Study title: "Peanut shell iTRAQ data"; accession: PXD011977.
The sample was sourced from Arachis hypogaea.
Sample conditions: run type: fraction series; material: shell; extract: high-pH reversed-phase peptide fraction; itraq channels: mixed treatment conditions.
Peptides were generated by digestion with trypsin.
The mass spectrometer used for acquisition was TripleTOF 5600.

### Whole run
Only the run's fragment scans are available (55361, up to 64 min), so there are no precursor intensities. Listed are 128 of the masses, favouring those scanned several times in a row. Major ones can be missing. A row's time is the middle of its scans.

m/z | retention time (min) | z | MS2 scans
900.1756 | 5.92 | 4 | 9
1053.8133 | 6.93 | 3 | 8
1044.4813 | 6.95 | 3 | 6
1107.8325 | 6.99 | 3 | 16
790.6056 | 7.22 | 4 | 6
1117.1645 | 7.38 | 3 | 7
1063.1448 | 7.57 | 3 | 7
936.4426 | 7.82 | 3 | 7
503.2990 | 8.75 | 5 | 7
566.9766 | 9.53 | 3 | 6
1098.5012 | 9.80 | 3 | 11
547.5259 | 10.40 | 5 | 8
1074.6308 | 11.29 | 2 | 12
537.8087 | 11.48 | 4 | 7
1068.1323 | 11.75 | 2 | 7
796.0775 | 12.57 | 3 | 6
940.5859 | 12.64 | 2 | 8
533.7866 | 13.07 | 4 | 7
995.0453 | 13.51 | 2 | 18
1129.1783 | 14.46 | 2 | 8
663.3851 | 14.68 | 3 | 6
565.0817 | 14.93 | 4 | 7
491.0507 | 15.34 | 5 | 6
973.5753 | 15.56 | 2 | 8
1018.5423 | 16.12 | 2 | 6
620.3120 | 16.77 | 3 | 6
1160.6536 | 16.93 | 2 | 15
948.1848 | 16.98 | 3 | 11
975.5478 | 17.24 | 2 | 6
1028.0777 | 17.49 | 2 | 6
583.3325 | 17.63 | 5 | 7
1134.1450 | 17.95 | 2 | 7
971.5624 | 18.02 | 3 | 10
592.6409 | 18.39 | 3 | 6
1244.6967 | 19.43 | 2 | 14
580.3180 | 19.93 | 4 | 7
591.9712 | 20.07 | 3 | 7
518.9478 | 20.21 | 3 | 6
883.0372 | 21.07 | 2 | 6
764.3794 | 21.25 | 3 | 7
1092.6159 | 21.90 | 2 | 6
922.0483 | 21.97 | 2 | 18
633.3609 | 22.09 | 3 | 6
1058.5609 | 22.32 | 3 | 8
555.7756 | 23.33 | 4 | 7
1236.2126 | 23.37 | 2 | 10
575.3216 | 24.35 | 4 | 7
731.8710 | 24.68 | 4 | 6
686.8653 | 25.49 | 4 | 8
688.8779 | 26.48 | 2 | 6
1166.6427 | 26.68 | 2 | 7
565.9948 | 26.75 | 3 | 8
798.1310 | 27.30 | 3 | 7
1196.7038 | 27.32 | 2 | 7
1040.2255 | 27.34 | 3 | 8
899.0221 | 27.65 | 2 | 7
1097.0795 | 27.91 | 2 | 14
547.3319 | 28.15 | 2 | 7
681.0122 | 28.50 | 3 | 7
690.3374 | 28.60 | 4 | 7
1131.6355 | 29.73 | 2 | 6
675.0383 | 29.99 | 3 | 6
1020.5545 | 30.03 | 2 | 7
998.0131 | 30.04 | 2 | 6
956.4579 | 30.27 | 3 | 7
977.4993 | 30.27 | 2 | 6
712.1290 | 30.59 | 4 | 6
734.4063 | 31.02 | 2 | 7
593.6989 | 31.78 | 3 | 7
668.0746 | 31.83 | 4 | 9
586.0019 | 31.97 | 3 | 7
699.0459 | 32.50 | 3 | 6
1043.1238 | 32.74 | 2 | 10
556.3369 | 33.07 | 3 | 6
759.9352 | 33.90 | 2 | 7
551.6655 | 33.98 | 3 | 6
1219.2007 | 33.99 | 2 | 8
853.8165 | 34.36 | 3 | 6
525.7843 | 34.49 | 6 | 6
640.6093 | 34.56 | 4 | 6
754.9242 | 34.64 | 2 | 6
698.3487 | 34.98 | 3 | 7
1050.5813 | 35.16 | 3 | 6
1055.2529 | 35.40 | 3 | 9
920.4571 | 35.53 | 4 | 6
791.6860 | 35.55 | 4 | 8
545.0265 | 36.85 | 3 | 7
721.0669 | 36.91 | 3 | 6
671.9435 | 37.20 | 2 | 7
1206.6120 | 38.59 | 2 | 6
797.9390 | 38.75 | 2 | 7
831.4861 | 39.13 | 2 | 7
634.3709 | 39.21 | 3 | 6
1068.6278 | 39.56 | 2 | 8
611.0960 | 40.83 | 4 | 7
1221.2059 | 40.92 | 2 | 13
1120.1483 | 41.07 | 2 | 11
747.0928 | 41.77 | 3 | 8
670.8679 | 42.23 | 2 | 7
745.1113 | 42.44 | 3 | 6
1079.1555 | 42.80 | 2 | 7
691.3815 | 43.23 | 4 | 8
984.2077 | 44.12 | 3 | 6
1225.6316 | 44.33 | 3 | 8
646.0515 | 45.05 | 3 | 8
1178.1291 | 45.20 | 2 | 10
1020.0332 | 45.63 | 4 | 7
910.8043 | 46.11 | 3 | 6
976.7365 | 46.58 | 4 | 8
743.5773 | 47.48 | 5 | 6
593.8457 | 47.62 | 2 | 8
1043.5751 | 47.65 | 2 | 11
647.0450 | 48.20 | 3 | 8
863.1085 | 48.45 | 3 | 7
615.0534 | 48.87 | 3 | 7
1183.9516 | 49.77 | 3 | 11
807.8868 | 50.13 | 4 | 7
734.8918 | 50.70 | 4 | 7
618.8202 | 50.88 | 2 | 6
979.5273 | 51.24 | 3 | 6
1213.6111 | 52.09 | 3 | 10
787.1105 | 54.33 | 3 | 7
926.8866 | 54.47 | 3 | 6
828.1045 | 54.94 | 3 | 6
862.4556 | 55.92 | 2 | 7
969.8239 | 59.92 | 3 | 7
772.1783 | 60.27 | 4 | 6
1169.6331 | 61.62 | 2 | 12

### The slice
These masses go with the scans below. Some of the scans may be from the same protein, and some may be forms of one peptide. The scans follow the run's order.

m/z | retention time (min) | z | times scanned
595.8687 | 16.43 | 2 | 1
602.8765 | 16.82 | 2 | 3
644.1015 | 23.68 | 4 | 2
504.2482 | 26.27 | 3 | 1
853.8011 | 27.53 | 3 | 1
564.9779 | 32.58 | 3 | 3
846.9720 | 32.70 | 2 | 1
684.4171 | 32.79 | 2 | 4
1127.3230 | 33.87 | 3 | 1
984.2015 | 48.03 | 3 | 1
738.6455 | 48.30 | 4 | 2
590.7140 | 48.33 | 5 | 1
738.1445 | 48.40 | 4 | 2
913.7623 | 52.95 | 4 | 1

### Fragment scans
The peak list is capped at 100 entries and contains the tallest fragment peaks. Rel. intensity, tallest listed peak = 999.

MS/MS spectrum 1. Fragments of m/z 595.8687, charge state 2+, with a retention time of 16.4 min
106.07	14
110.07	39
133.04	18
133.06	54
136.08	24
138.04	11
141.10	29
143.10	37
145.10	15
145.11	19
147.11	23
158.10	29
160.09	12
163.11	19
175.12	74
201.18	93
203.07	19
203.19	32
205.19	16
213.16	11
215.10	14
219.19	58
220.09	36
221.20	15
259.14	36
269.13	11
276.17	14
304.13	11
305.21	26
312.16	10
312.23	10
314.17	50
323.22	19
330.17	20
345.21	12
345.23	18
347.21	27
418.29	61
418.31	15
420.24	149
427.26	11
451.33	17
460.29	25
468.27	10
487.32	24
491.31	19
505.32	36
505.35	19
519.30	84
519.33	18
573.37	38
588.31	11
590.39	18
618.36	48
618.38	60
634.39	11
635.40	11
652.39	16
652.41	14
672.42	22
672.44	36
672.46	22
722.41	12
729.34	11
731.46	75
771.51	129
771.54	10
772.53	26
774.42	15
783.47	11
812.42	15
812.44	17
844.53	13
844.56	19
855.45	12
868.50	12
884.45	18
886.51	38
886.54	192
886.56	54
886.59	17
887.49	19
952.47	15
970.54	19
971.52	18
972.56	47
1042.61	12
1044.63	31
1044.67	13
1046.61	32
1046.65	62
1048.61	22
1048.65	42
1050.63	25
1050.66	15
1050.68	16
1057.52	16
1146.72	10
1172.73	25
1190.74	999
Interpreted peaks:
mz,ion
175.12,y1 +R
276.17,y2 +T
347.21,y3 +A
460.29,y4 +I
573.37,y5 +L
672.44,y6 +V
771.51,y7 +V
420.24,b1 +(+304.21)-D
519.30,b2 +V
618.38,b3 +V
731.46,b4 +L
844.53,b5 +I
158.10,y1-NH3
259.14,y2-NH3
330.17,y3-NH3
491.31,a2
590.39,a3
1190.74,parent
312.23,int(VVL)
Peptide matches:
  (+304.21)-DVVLIATR: 95%
Protein: a variant or close relative of 40S ribosomal protein S7 (Ahy_A04g017107, A0A445DA11)

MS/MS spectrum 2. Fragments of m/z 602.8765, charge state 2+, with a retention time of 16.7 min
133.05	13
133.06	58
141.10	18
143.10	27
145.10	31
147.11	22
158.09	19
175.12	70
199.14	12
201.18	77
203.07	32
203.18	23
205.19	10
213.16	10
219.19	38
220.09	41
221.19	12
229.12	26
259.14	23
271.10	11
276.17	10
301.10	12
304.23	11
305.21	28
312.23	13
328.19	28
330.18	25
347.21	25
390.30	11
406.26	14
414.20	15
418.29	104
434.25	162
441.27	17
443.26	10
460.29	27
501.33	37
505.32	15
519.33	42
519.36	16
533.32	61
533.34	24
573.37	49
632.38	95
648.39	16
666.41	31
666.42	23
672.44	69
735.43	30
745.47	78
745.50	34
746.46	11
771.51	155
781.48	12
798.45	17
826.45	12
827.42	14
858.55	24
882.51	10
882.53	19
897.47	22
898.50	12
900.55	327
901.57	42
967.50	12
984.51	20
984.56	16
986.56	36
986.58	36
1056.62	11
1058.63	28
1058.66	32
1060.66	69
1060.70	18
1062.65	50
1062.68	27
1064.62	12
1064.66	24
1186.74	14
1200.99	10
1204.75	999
Interpreted peaks:
mz,ion
175.12,y1 +R
276.17,y2 +T
347.21,y3 +A
460.29,y4 +I
573.37,y5 +L
672.44,y6 +V
771.51,y7 +V
434.25,b1 +(+304.21)-E
533.32,b2 +V
632.38,b3 +V
745.47,b4 +L
858.55,b5 +I
158.09,y1-NH3
259.14,y2-NH3
330.18,y3-NH3
443.26,y4-NH3
406.26,a1
505.32,a2
1204.75,parent
Peptide matches:
  (+304.21)-EVVLIATR: 99%
Protein: 40S ribosomal protein S7 (Ahy_A04g017107, A0A445DA11)

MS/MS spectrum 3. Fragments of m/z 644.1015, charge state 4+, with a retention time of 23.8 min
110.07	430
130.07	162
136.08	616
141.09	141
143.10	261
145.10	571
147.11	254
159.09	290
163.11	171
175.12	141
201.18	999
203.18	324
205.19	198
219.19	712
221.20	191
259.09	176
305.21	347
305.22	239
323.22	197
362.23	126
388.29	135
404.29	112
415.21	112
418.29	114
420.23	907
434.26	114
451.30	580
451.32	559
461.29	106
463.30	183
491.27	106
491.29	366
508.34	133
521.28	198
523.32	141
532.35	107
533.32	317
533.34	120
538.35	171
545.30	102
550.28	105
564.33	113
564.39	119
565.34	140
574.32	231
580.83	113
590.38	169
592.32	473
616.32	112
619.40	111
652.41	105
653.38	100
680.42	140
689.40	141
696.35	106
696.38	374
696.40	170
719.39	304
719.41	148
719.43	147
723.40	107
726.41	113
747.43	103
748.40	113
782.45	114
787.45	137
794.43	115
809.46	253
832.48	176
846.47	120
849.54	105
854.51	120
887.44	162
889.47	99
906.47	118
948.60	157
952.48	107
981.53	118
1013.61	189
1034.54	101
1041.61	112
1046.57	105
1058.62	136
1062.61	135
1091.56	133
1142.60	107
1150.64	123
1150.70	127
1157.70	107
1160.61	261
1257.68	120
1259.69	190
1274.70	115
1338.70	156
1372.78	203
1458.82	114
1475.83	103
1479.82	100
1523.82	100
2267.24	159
Interpreted peaks:
mz,ion
451.32,y1 +K(+304.21)
849.54,y5
948.60,y6 +V
1338.70,y9 +QM(+15.99)D
726.41,y10++ +I
420.23,b1 +(+304.21)-D
533.32,b2 +L
696.40,b3 +Y
809.46,b4 +I
832.48,y5-NH3
523.32,y7-H2O++
906.47,b5-NH3
1034.54,b6-NH3
136.08,imm. Y
Peptide matches:
  (+304.21)-DLYINQAIQM(+15.99)DVAGNRK(+304.21): 99%
Protein: 40S ribosomal protein S7 (Ahy_A04g017107, A0A445DA11)

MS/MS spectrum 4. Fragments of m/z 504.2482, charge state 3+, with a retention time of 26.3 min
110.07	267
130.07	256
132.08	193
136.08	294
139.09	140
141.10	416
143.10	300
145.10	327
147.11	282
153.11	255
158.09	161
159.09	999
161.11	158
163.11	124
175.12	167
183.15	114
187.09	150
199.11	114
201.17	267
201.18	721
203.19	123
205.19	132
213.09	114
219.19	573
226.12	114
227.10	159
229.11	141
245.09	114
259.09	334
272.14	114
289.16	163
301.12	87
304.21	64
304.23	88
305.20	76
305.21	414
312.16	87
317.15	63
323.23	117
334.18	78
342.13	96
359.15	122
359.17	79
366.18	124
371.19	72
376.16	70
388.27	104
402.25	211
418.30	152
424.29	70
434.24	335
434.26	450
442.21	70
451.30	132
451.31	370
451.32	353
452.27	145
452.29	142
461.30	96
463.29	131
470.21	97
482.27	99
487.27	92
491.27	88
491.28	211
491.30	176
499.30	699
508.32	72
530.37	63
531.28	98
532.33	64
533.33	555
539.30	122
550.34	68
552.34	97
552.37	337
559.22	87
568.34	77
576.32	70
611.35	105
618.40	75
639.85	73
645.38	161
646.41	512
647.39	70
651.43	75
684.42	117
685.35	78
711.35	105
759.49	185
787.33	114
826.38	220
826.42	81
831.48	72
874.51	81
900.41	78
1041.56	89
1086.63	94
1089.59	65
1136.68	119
Interpreted peaks:
mz,ion
175.12,y1 +R
289.16,y3 +GG
402.25,y4 +I
499.30,y5 +P
711.35,b4
826.38,b5 +D
158.09,y1-NH3
272.14,y3-NH3
482.27,y5-NH3
424.29,a1
568.34,a3
159.09,imm. W
305.21,whole tag
Peptide matches:
  (+304.21)-FSGDDWPIGGR: 80%
  something else: 20%
Protein: RNA helicase (Ahy_A06g027246, A0A445CN09), if the peptide is right

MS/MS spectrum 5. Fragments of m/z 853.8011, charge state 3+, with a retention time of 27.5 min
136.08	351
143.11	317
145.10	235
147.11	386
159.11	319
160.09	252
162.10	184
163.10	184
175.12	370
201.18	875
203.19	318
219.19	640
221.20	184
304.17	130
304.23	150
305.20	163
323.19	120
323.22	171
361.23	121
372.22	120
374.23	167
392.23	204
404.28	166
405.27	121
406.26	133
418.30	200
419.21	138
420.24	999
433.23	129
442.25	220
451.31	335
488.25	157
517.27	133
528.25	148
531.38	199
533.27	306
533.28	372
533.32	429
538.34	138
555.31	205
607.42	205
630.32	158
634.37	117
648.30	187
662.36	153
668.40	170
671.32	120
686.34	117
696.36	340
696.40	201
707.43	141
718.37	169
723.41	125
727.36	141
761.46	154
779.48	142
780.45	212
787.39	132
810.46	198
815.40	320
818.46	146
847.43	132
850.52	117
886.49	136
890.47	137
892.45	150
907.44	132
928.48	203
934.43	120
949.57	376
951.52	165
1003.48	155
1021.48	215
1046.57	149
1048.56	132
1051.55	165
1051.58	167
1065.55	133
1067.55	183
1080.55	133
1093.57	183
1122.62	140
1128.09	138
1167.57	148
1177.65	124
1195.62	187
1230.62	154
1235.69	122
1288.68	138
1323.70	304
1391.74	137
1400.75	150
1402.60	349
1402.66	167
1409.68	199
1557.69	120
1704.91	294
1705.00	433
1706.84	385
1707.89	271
Interpreted peaks:
mz,ion
607.42,y2 +RK(+304.21)
779.48,y4 +GN(+0.98)
850.52,y5 +A
949.57,y6 +V
1195.62,y8 +MD
1323.70,y9 +Q
662.36,y9++
420.24,b1 +(+304.21)-D
533.32,b2 +L
696.40,b3 +Y
1051.58,b6 +INQ
1122.62,b7 +A
1235.69,b8 +I
761.46,y4-H2O
1177.65,y8-H2O
668.40,a3
136.08,imm. Y
Peptide matches:
  (+304.21)-DLYINQAIQMDVAGN(+0.98)RK(+304.21) at M+1: 90%
Protein: 40S ribosomal protein S7 (Ahy_A04g017107, A0A445DA11)

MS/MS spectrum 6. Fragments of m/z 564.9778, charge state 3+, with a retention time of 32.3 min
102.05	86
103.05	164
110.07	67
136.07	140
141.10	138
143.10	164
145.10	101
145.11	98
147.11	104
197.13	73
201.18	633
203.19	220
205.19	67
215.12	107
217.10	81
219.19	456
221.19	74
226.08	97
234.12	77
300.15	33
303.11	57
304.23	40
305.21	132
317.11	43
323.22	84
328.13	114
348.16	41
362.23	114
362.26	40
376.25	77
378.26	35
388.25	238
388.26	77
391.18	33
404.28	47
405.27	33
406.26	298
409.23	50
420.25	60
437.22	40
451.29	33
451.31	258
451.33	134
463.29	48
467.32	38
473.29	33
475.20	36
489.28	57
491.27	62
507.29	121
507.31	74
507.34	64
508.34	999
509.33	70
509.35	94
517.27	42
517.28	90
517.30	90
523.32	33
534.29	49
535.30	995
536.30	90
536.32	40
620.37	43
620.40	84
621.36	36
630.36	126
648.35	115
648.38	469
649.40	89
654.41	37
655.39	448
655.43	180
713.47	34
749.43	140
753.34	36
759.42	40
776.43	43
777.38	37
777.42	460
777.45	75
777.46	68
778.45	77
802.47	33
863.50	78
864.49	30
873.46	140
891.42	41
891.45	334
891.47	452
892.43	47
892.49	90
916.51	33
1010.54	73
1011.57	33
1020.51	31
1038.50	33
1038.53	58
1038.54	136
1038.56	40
Interpreted peaks:
mz,ion
451.31,y1 +K(+304.21)
508.34,y2 +G
802.47,y4 +FF
916.51,y5 +N
406.26,b1 +(+304.21)-T
535.30,b2 +E
648.38,b3 +L
777.42,b4 +E
891.47,b5 +N
1038.54,b6 +F
517.28,b2-H2O
630.36,b3-H2O
759.42,b4-H2O
873.46,b5-H2O
1020.51,b6-H2O
378.26,a1
507.31,a2
620.40,a3
749.43,a4
1010.54,a6
102.05,imm. E
305.21,whole tag
Peptide matches:
  (+304.21)-TELENFFGK(+304.21): 99%
Protein: Aldehyde dehydrogenase (Ahy_A07g033729, A0A445C9X6)

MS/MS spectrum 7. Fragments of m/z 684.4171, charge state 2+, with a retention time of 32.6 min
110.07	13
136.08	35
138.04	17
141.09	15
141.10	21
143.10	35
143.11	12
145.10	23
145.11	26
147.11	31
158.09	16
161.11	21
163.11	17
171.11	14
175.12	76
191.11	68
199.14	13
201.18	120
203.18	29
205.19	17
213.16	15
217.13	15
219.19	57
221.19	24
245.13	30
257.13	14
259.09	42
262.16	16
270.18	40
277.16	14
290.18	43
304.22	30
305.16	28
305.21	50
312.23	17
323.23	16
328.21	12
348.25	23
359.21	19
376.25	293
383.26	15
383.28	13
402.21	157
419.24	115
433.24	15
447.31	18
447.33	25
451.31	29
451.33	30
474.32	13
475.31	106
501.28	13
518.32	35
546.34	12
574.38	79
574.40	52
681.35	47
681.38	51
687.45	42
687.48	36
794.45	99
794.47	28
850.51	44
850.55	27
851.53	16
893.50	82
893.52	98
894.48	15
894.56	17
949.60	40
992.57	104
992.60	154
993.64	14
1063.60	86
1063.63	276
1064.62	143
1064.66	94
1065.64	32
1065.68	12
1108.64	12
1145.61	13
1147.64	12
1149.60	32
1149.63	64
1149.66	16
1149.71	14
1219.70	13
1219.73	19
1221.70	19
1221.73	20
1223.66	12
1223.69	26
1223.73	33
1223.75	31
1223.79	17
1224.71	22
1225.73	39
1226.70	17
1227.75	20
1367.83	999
Interpreted peaks:
mz,ion
175.12,y1 +R
419.24,y3 +PF
518.32,y4 +V
681.38,y5 +Y
794.45,y6 +I
893.52,y7 +V
992.60,y8 +V
376.25,b1 +(+304.21)-A
475.31,b2 +V
574.38,b3 +V
687.48,b4 +I
850.55,b5 +Y
949.60,b6 +V
158.09,y1-NH3
305.16,y2-NH3
402.21,y3-NH3
501.28,y4-NH3
348.25,a1
447.33,a2
1367.83,parent
136.08,imm. Y
305.21,whole tag
Peptide matches:
  (+304.21)-AVVIYVPFR: 99%
Protein: 40S ribosomal protein S7 (Ahy_A04g017107, A0A445DA11)

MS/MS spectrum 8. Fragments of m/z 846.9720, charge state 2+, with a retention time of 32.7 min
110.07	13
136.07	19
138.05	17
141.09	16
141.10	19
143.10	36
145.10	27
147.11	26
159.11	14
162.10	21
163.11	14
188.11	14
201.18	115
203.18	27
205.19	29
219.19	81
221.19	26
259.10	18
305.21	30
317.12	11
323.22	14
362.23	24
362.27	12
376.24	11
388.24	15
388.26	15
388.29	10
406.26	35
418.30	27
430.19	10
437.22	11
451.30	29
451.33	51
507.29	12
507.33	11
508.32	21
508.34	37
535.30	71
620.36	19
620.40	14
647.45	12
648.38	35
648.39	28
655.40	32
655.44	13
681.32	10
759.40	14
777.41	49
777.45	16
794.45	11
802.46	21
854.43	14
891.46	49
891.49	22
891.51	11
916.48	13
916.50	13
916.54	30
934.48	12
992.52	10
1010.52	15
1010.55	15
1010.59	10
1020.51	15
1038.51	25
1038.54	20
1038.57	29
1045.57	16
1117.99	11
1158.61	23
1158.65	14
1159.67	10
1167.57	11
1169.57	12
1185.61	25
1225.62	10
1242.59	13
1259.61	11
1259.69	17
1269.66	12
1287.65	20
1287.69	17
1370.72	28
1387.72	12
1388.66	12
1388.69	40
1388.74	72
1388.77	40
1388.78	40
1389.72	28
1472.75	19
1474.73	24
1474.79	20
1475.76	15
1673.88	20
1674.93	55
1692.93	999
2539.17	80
Same neutral mass as scan 6, in a different charge state and at about the same time. The peaks in common include that scan's b2, b3, b5, b6, y1, y2, y4 and y5.
Interpreted peaks:
mz,ion
451.33,y1 +K(+304.21)
508.34,y2 +G
655.40,y3 +F
802.46,y4 +F
916.50,y5 +N
1045.57,y6 +E
1158.65,y7 +L
1287.69,y8 +E
406.26,b1 +(+304.21)-T
535.30,b2 +E
648.39,b3 +L
891.46,b5 +EN
1038.54,b6 +F
1185.61,b7 +F
1269.66,y8-H2O
1020.51,b6-H2O
1225.62,b8-NH3
620.40,a3
1010.55,a6
1692.93,parent
305.21,whole tag
Peptide matches:
  (+304.21)-TELENFFGK(+304.21): 90%
Protein: Aldehyde dehydrogenase (Ahy_A07g033729, A0A445C9X6)

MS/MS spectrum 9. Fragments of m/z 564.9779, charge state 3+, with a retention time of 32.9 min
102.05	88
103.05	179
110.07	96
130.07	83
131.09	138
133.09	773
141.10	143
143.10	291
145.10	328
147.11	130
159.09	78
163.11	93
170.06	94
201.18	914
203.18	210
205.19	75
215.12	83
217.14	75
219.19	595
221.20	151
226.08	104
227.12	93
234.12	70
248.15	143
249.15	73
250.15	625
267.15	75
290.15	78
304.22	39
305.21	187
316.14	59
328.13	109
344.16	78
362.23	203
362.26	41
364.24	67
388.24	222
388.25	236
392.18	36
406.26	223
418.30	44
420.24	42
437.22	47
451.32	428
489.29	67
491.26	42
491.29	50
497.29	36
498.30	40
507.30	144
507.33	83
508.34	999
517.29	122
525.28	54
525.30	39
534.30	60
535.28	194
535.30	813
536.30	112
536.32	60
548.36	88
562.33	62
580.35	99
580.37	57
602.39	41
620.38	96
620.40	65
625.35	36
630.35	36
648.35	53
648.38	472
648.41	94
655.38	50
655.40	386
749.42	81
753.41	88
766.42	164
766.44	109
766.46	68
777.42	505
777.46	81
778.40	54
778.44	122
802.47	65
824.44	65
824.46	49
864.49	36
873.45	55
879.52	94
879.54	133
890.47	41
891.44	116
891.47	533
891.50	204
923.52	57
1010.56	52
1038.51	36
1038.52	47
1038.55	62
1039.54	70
The same precursor as scan 6. Shared peaks include that scan's b2, b3, b4, b5, b6, y1, y2 and y4.
Interpreted peaks:
mz,ion
451.32,y1 +K(+304.21)
508.34,y2 +G
655.40,y3 +F
802.47,y4 +F
406.26,b1 +(+304.21)-T
535.30,b2 +E
648.38,b3 +L
777.42,b4 +E
891.47,b5 +N
1038.55,b6 +F
517.29,b2-H2O
873.45,b5-H2O
507.30,a2
620.40,a3
102.05,imm. E
305.21,whole tag
Peptide matches:
  (+304.21)-TELENFFGK(+304.21): 99%
Protein: Aldehyde dehydrogenase (Ahy_A07g033729, A0A445C9X6)

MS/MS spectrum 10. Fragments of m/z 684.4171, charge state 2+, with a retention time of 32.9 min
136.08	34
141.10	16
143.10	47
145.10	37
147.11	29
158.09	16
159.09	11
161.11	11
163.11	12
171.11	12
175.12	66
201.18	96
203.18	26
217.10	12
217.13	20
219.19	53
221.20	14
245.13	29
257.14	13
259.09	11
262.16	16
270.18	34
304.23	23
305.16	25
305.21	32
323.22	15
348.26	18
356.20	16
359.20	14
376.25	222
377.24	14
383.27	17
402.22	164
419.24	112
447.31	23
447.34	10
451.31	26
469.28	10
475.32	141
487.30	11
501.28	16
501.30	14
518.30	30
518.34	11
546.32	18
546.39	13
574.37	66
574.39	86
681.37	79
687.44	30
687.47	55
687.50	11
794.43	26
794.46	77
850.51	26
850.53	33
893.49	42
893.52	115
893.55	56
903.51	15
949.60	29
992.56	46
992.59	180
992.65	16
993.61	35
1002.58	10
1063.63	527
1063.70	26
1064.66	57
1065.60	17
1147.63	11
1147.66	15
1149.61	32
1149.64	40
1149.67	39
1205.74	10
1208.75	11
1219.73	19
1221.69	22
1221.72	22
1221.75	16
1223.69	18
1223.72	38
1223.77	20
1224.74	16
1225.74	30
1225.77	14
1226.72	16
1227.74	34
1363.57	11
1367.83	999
Same precursor as scan 7 and at about the same time. The peaks in common include that scan's b6, y1, y3, y4, y5, y6, y7 and y8.
Interpreted peaks:
mz,ion
175.12,y1 +R
419.24,y3 +PF
518.30,y4 +V
681.37,y5 +Y
794.46,y6 +I
893.52,y7 +V
992.59,y8 +V
376.25,b1 +(+304.21)-A
475.32,b2 +V
574.39,b3 +V
687.47,b4 +I
850.53,b5 +Y
949.60,b6 +V
158.09,y1-NH3
305.16,y2-NH3
402.22,y3-NH3
501.28,y4-NH3
348.26,a1
546.39,a3
136.08,imm. Y
305.21,whole tag
Peptide matches:
  (+304.21)-AVVIYVPFR: 99%
Protein: 40S ribosomal protein S7 (Ahy_A04g017107, A0A445DA11)

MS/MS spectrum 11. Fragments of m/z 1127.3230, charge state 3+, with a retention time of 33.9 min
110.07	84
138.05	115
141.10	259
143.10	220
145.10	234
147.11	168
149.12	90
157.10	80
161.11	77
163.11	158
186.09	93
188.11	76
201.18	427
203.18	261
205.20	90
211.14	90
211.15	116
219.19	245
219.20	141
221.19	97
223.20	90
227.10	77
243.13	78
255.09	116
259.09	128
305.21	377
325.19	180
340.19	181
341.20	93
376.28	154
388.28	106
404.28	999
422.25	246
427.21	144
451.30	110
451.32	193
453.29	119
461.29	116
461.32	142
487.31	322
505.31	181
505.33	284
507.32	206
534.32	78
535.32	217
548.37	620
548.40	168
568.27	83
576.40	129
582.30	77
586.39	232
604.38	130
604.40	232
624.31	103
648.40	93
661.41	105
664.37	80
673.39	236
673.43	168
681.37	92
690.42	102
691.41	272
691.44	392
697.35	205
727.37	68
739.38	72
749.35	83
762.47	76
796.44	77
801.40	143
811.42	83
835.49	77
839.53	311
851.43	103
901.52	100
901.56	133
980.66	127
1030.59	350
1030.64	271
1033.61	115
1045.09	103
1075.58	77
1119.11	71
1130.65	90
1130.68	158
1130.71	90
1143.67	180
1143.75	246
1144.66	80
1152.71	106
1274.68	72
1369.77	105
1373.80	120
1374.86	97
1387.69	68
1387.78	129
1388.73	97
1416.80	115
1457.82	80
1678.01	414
Interpreted peaks:
mz,ion
451.32,y1 +K(+304.21)
548.37,y2 +P
980.66,y3 +K(+304.21)
1143.75,y4 +Y
839.53,y9++
404.28,b1 +(+304.21)-V
505.33,b2 +T
604.40,b3 +V
901.56,b6 +SPL
1030.59,b7 +E
1143.67,b8 +L
1387.78,b10 +ED
1045.09,y13-H2O++
487.31,b2-H2O
586.39,b3-H2O
673.43,b4-H2O
1369.77,b10-H2O
376.28,a1
576.40,a3
325.19,int(PLN)
340.19,int(PLE)
697.35,int(PLELED)
305.21,whole tag
Peptide matches:
  (+304.21)-VTVSPLELEDANEPPLNIYK(+304.21)PK(+304.21) at M+1: 70%
  (+304.21)-VTVSPLELEDAN(+0.98)EPPLNIYK(+304.21)PK(+304.21): 25%
The 1 Da shift has two readings: isotope or deamidation.
Protein: Ferredoxin--NADP reductase, chloroplastic (Ahy_B04g069861, A0A444ZDS3)

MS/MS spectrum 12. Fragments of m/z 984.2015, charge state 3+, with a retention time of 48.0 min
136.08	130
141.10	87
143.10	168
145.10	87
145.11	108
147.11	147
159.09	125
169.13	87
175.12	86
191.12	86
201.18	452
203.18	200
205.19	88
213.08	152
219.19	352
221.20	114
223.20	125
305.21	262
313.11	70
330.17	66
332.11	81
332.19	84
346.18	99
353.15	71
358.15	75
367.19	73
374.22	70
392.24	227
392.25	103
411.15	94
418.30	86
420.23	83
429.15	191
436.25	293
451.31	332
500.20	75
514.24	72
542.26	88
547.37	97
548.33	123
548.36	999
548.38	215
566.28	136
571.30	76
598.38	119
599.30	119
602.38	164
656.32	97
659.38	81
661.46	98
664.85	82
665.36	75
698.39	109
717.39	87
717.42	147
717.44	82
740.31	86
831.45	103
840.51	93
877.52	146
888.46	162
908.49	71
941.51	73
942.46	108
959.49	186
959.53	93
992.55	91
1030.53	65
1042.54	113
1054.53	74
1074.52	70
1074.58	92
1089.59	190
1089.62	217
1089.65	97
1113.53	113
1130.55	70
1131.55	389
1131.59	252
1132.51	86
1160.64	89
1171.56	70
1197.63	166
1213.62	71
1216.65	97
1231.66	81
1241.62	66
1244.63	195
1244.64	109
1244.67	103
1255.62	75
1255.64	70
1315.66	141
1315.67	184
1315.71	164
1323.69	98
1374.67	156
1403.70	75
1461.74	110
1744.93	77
Interpreted peaks:
mz,ion
451.31,y1 +K(+304.21)
598.38,y2 +F
840.51,y4 +EI
436.25,b1 +(+304.21)-M
698.39,b3 +YV
1744.93,b9
1241.62,b15-NH3++
136.08,imm. Y
Peptide matches:
  (+304.21)-MYVQDK(+304.21)IEEYSDEIFK(+304.21) at M+1: 35%
  something else: 65%
Protein: Ferredoxin--NADP reductase, chloroplastic (Ahy_B04g069861, A0A444ZDS3), if the peptide is right

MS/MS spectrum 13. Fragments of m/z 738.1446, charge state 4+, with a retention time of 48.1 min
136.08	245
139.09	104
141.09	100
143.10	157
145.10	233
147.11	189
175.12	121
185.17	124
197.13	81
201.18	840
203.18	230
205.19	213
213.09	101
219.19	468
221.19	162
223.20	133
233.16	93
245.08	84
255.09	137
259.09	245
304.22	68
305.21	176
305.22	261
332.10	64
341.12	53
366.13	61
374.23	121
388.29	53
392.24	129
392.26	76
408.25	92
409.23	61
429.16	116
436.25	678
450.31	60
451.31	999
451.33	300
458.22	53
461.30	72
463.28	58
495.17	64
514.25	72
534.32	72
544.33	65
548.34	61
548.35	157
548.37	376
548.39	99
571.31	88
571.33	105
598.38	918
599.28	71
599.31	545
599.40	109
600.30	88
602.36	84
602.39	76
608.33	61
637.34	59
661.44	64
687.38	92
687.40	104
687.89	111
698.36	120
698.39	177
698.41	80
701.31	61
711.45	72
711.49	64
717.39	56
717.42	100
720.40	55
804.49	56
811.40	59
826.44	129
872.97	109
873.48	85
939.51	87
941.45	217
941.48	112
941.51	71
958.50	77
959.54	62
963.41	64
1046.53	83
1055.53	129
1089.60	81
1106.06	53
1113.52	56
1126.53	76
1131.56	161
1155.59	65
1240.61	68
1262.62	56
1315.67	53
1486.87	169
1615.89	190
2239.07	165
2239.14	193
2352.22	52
Interpreted peaks:
mz,ion
451.31,y1 +K(+304.21)
598.38,y2 +F
436.25,b1 +(+304.21)-M
599.31,b2 +Y
698.39,b3 +V
826.44,b4 +Q
941.48,b5 +D
687.40,b6++ +K(+304.21)
1486.87,b7 +I
1615.89,b8 +E
872.97,b9++ +E
1055.53,b12++ +YSD
2239.14,b13 +E
2352.22,b14 +I
1046.53,b12-H2O++
408.25,a1
571.33,a2
366.13,int(YSD)
136.08,imm. Y
Peptide matches:
  (+304.21)-MYVQDK(+304.21)IEEYSDEIFK(+304.21): 99%
Protein: Ferredoxin--NADP reductase, chloroplastic (Ahy_B04g069861, A0A444ZDS3)

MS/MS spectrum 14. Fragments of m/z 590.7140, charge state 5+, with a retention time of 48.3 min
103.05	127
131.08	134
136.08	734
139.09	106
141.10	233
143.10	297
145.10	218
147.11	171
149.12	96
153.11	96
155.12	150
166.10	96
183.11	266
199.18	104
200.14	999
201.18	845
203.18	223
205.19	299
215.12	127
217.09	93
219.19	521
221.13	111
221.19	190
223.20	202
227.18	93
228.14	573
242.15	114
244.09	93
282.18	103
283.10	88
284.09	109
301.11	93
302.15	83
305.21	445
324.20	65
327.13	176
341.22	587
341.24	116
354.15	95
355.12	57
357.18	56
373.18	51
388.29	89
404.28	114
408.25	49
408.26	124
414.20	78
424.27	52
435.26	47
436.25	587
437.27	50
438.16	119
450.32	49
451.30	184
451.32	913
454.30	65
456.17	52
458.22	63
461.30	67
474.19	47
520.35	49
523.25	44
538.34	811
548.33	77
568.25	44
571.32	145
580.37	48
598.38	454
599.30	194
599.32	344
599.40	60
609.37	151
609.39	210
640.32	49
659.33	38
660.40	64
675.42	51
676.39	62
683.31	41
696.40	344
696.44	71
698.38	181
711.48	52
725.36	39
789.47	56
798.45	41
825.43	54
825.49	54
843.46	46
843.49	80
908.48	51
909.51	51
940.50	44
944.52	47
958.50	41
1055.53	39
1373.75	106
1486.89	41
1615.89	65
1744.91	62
Same neutral mass as scan 13, at another charge and at about the same time. The peaks in common include scan 13's b1, b2, b3, b8, b12++, y1 and y2.
Interpreted peaks:
mz,ion
451.32,y1 +K(+304.21)
598.38,y2 +F
711.48,y3 +I
436.25,b1 +(+304.21)-M
599.32,b2 +Y
698.38,b3 +V
1373.75,b6 +QDK(+304.21)
1615.89,b8 +IE
1744.91,b9 +E
1055.53,b12++ +YSD
659.33,y8-NH3++
408.26,a1
571.32,a2
676.39,int(QDK(+304.21))
789.47,int(QDK(+304.21)I)
136.08,imm. Y
305.21,whole tag
Peptide matches:
  (+304.21)-MYVQDK(+304.21)IEEYSDEIFK(+304.21): 99%
Protein: Ferredoxin--NADP reductase, chloroplastic (Ahy_B04g069861, A0A444ZDS3)

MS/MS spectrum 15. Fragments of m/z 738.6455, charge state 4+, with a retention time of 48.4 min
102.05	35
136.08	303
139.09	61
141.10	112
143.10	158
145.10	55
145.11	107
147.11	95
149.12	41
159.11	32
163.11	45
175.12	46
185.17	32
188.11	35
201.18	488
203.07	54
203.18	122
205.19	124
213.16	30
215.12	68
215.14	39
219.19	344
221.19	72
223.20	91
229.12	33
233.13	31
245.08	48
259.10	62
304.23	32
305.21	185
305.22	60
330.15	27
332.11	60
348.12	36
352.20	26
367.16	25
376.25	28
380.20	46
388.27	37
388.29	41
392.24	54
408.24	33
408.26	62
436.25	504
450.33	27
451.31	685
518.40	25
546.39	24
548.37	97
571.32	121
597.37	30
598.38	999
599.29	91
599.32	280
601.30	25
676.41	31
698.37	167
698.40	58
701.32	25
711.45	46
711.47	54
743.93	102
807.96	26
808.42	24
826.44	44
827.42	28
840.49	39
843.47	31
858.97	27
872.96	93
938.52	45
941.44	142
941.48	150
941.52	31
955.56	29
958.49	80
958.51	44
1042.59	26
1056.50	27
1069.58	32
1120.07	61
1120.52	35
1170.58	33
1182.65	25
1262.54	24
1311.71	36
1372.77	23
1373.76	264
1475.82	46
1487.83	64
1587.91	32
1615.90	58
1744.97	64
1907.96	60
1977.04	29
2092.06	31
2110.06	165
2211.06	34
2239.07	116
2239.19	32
Interpreted peaks:
mz,ion
451.31,y1 +K(+304.21)
598.38,y2 +F
711.47,y3 +I
955.56,y5 +DE
1042.59,y6 +S
436.25,b1 +(+304.21)-M
599.32,b2 +Y
698.37,b3 +V
826.44,b4 +Q
941.48,b5 +D
1373.76,b6 +K(+304.21)
743.93,b7++ +I
1615.90,b8 +E
1744.97,b9 +E
872.96,b9++
2110.06,b12 +YSD
2239.07,b13 +E
1120.07,b13++
938.52,y5-NH3
808.42,b4-H2O
1977.04,b11-H2O
2092.06,b12-H2O
408.26,a1
571.32,a2
1587.91,a8
203.07,int(SD)
245.08,int(DE)
332.11,int(SDE)
518.40,int(K(+304.21)I-CO)
546.39,int(K(+304.21)I)
102.05,imm. E
136.08,imm. Y
Peptide matches:
  (+304.21)-MYVQDK(+304.21)IEEYSDEIFK(+304.21) at M+2: 99%
Protein: Ferredoxin--NADP reductase, chloroplastic (Ahy_B04g069861, A0A444ZDS3)

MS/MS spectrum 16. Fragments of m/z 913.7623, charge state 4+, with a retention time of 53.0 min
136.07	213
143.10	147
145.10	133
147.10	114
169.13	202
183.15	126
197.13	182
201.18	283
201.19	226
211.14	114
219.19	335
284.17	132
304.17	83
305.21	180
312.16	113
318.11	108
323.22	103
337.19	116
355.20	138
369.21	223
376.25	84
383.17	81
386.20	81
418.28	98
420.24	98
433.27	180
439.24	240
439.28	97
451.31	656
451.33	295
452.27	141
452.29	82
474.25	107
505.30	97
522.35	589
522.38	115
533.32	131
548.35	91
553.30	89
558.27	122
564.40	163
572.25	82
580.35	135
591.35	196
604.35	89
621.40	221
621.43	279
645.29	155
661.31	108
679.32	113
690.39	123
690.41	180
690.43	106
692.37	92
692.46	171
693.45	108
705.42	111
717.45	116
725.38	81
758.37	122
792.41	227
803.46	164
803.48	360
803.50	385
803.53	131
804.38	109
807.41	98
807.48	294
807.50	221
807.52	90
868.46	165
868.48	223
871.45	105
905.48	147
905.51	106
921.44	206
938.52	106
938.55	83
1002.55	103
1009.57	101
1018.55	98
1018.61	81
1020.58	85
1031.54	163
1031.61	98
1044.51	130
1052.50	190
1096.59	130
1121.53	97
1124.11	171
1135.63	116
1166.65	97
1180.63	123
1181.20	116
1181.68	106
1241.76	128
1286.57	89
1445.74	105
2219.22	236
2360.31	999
Interpreted peaks:
mz,ion
451.31,y1 +K(+304.21)
522.35,y2 +A
621.43,y3 +V
692.46,y4 +A
807.50,y5 +N(+0.98)
938.52,y6 +M
1009.57,y7 +A
1096.59,y8 +S
433.27,b1 +(+304.21)-Q
591.35,b3 +SA
690.41,b4 +V
803.50,b5 +I
1241.76,b9
1002.55,b16++
1124.11,b18++ +GW
2360.31,b19 +L
1180.63,b19++
318.11,int(AMN(+0.98))
355.20,int(PVSA)
Peptide matches:
  (+304.21)-QSAVIPLLDLAQQQHGGWLPVSAMN(+0.98)AVAK(+304.21): 98%
Protein: Large ribosomal subunit protein uL30 N-terminal eukaryotes domain-containing protein (Ahy_A08g038701, A0A445BU40)

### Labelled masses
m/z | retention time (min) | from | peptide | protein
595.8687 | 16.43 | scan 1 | (+304.21)-DVVLIATR | a variant or close relative of 40S ribosomal protein S7 (A0A445DA11)
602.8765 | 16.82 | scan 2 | (+304.21)-EVVLIATR | 40S ribosomal protein S7 (A0A445DA11)
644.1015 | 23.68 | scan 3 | (+304.21)-DLYINQAIQM(+15.99)DVAGNRK(+304.21) | 40S ribosomal protein S7 (A0A445DA11)
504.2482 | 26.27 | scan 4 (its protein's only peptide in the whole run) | (+304.21)-FSGDDWPIGGR (uncertain) | RNA helicase (A0A445CN09), if the peptide is right (rests on one peptide)
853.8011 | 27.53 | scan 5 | (+304.21)-DLYINQAIQMDVAGN(+0.98)RK(+304.21) at M+1 | 40S ribosomal protein S7 (A0A445DA11)
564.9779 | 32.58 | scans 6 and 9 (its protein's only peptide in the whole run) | (+304.21)-TELENFFGK(+304.21) | Aldehyde dehydrogenase (A0A445C9X6) (rests on one peptide)
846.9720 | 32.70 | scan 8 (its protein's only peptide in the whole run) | (+304.21)-TELENFFGK(+304.21) | Aldehyde dehydrogenase (A0A445C9X6) (rests on one peptide)
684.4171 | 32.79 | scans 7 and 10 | (+304.21)-AVVIYVPFR | 40S ribosomal protein S7 (A0A445DA11)
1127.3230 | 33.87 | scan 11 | (+304.21)-VTVSPLELEDANEPPLNIYK(+304.21)PK(+304.21) at M+1 (uncertain) | Ferredoxin--NADP reductase, chloroplastic (A0A444ZDS3)
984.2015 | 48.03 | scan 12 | (+304.21)-MYVQDK(+304.21)IEEYSDEIFK(+304.21) at M+1 (only a guess) | Ferredoxin--NADP reductase, chloroplastic (A0A444ZDS3), if the peptide is right
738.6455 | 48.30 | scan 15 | (+304.21)-MYVQDK(+304.21)IEEYSDEIFK(+304.21) at M+2 | Ferredoxin--NADP reductase, chloroplastic (A0A444ZDS3)
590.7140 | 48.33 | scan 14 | (+304.21)-MYVQDK(+304.21)IEEYSDEIFK(+304.21) | Ferredoxin--NADP reductase, chloroplastic (A0A444ZDS3)
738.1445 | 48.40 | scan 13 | (+304.21)-MYVQDK(+304.21)IEEYSDEIFK(+304.21) | Ferredoxin--NADP reductase, chloroplastic (A0A444ZDS3)
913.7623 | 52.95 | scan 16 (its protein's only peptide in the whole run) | (+304.21)-QSAVIPLLDLAQQQHGGWLPVSAMN(+0.98)AVAK(+304.21) | Large ribosomal subunit protein uL30 N-terminal eukaryotes domain-containing protein (A0A445BU40) (rests on one peptide)

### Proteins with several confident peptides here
- Scans 1, 2, 3, 5, 7 and 10: 4 peptides of 40S ribosomal protein S7 (Ahy_A04g017107, A0A445DA11) or of its close relatives.
- Scans 11, 13, 14 and 15: 2 peptides of Ferredoxin--NADP reductase, chloroplastic (Ahy_B04g069861, A0A444ZDS3). These scans cover residues 71-92 and 309-324 of its 377 residues. Scan 12 may belong here too.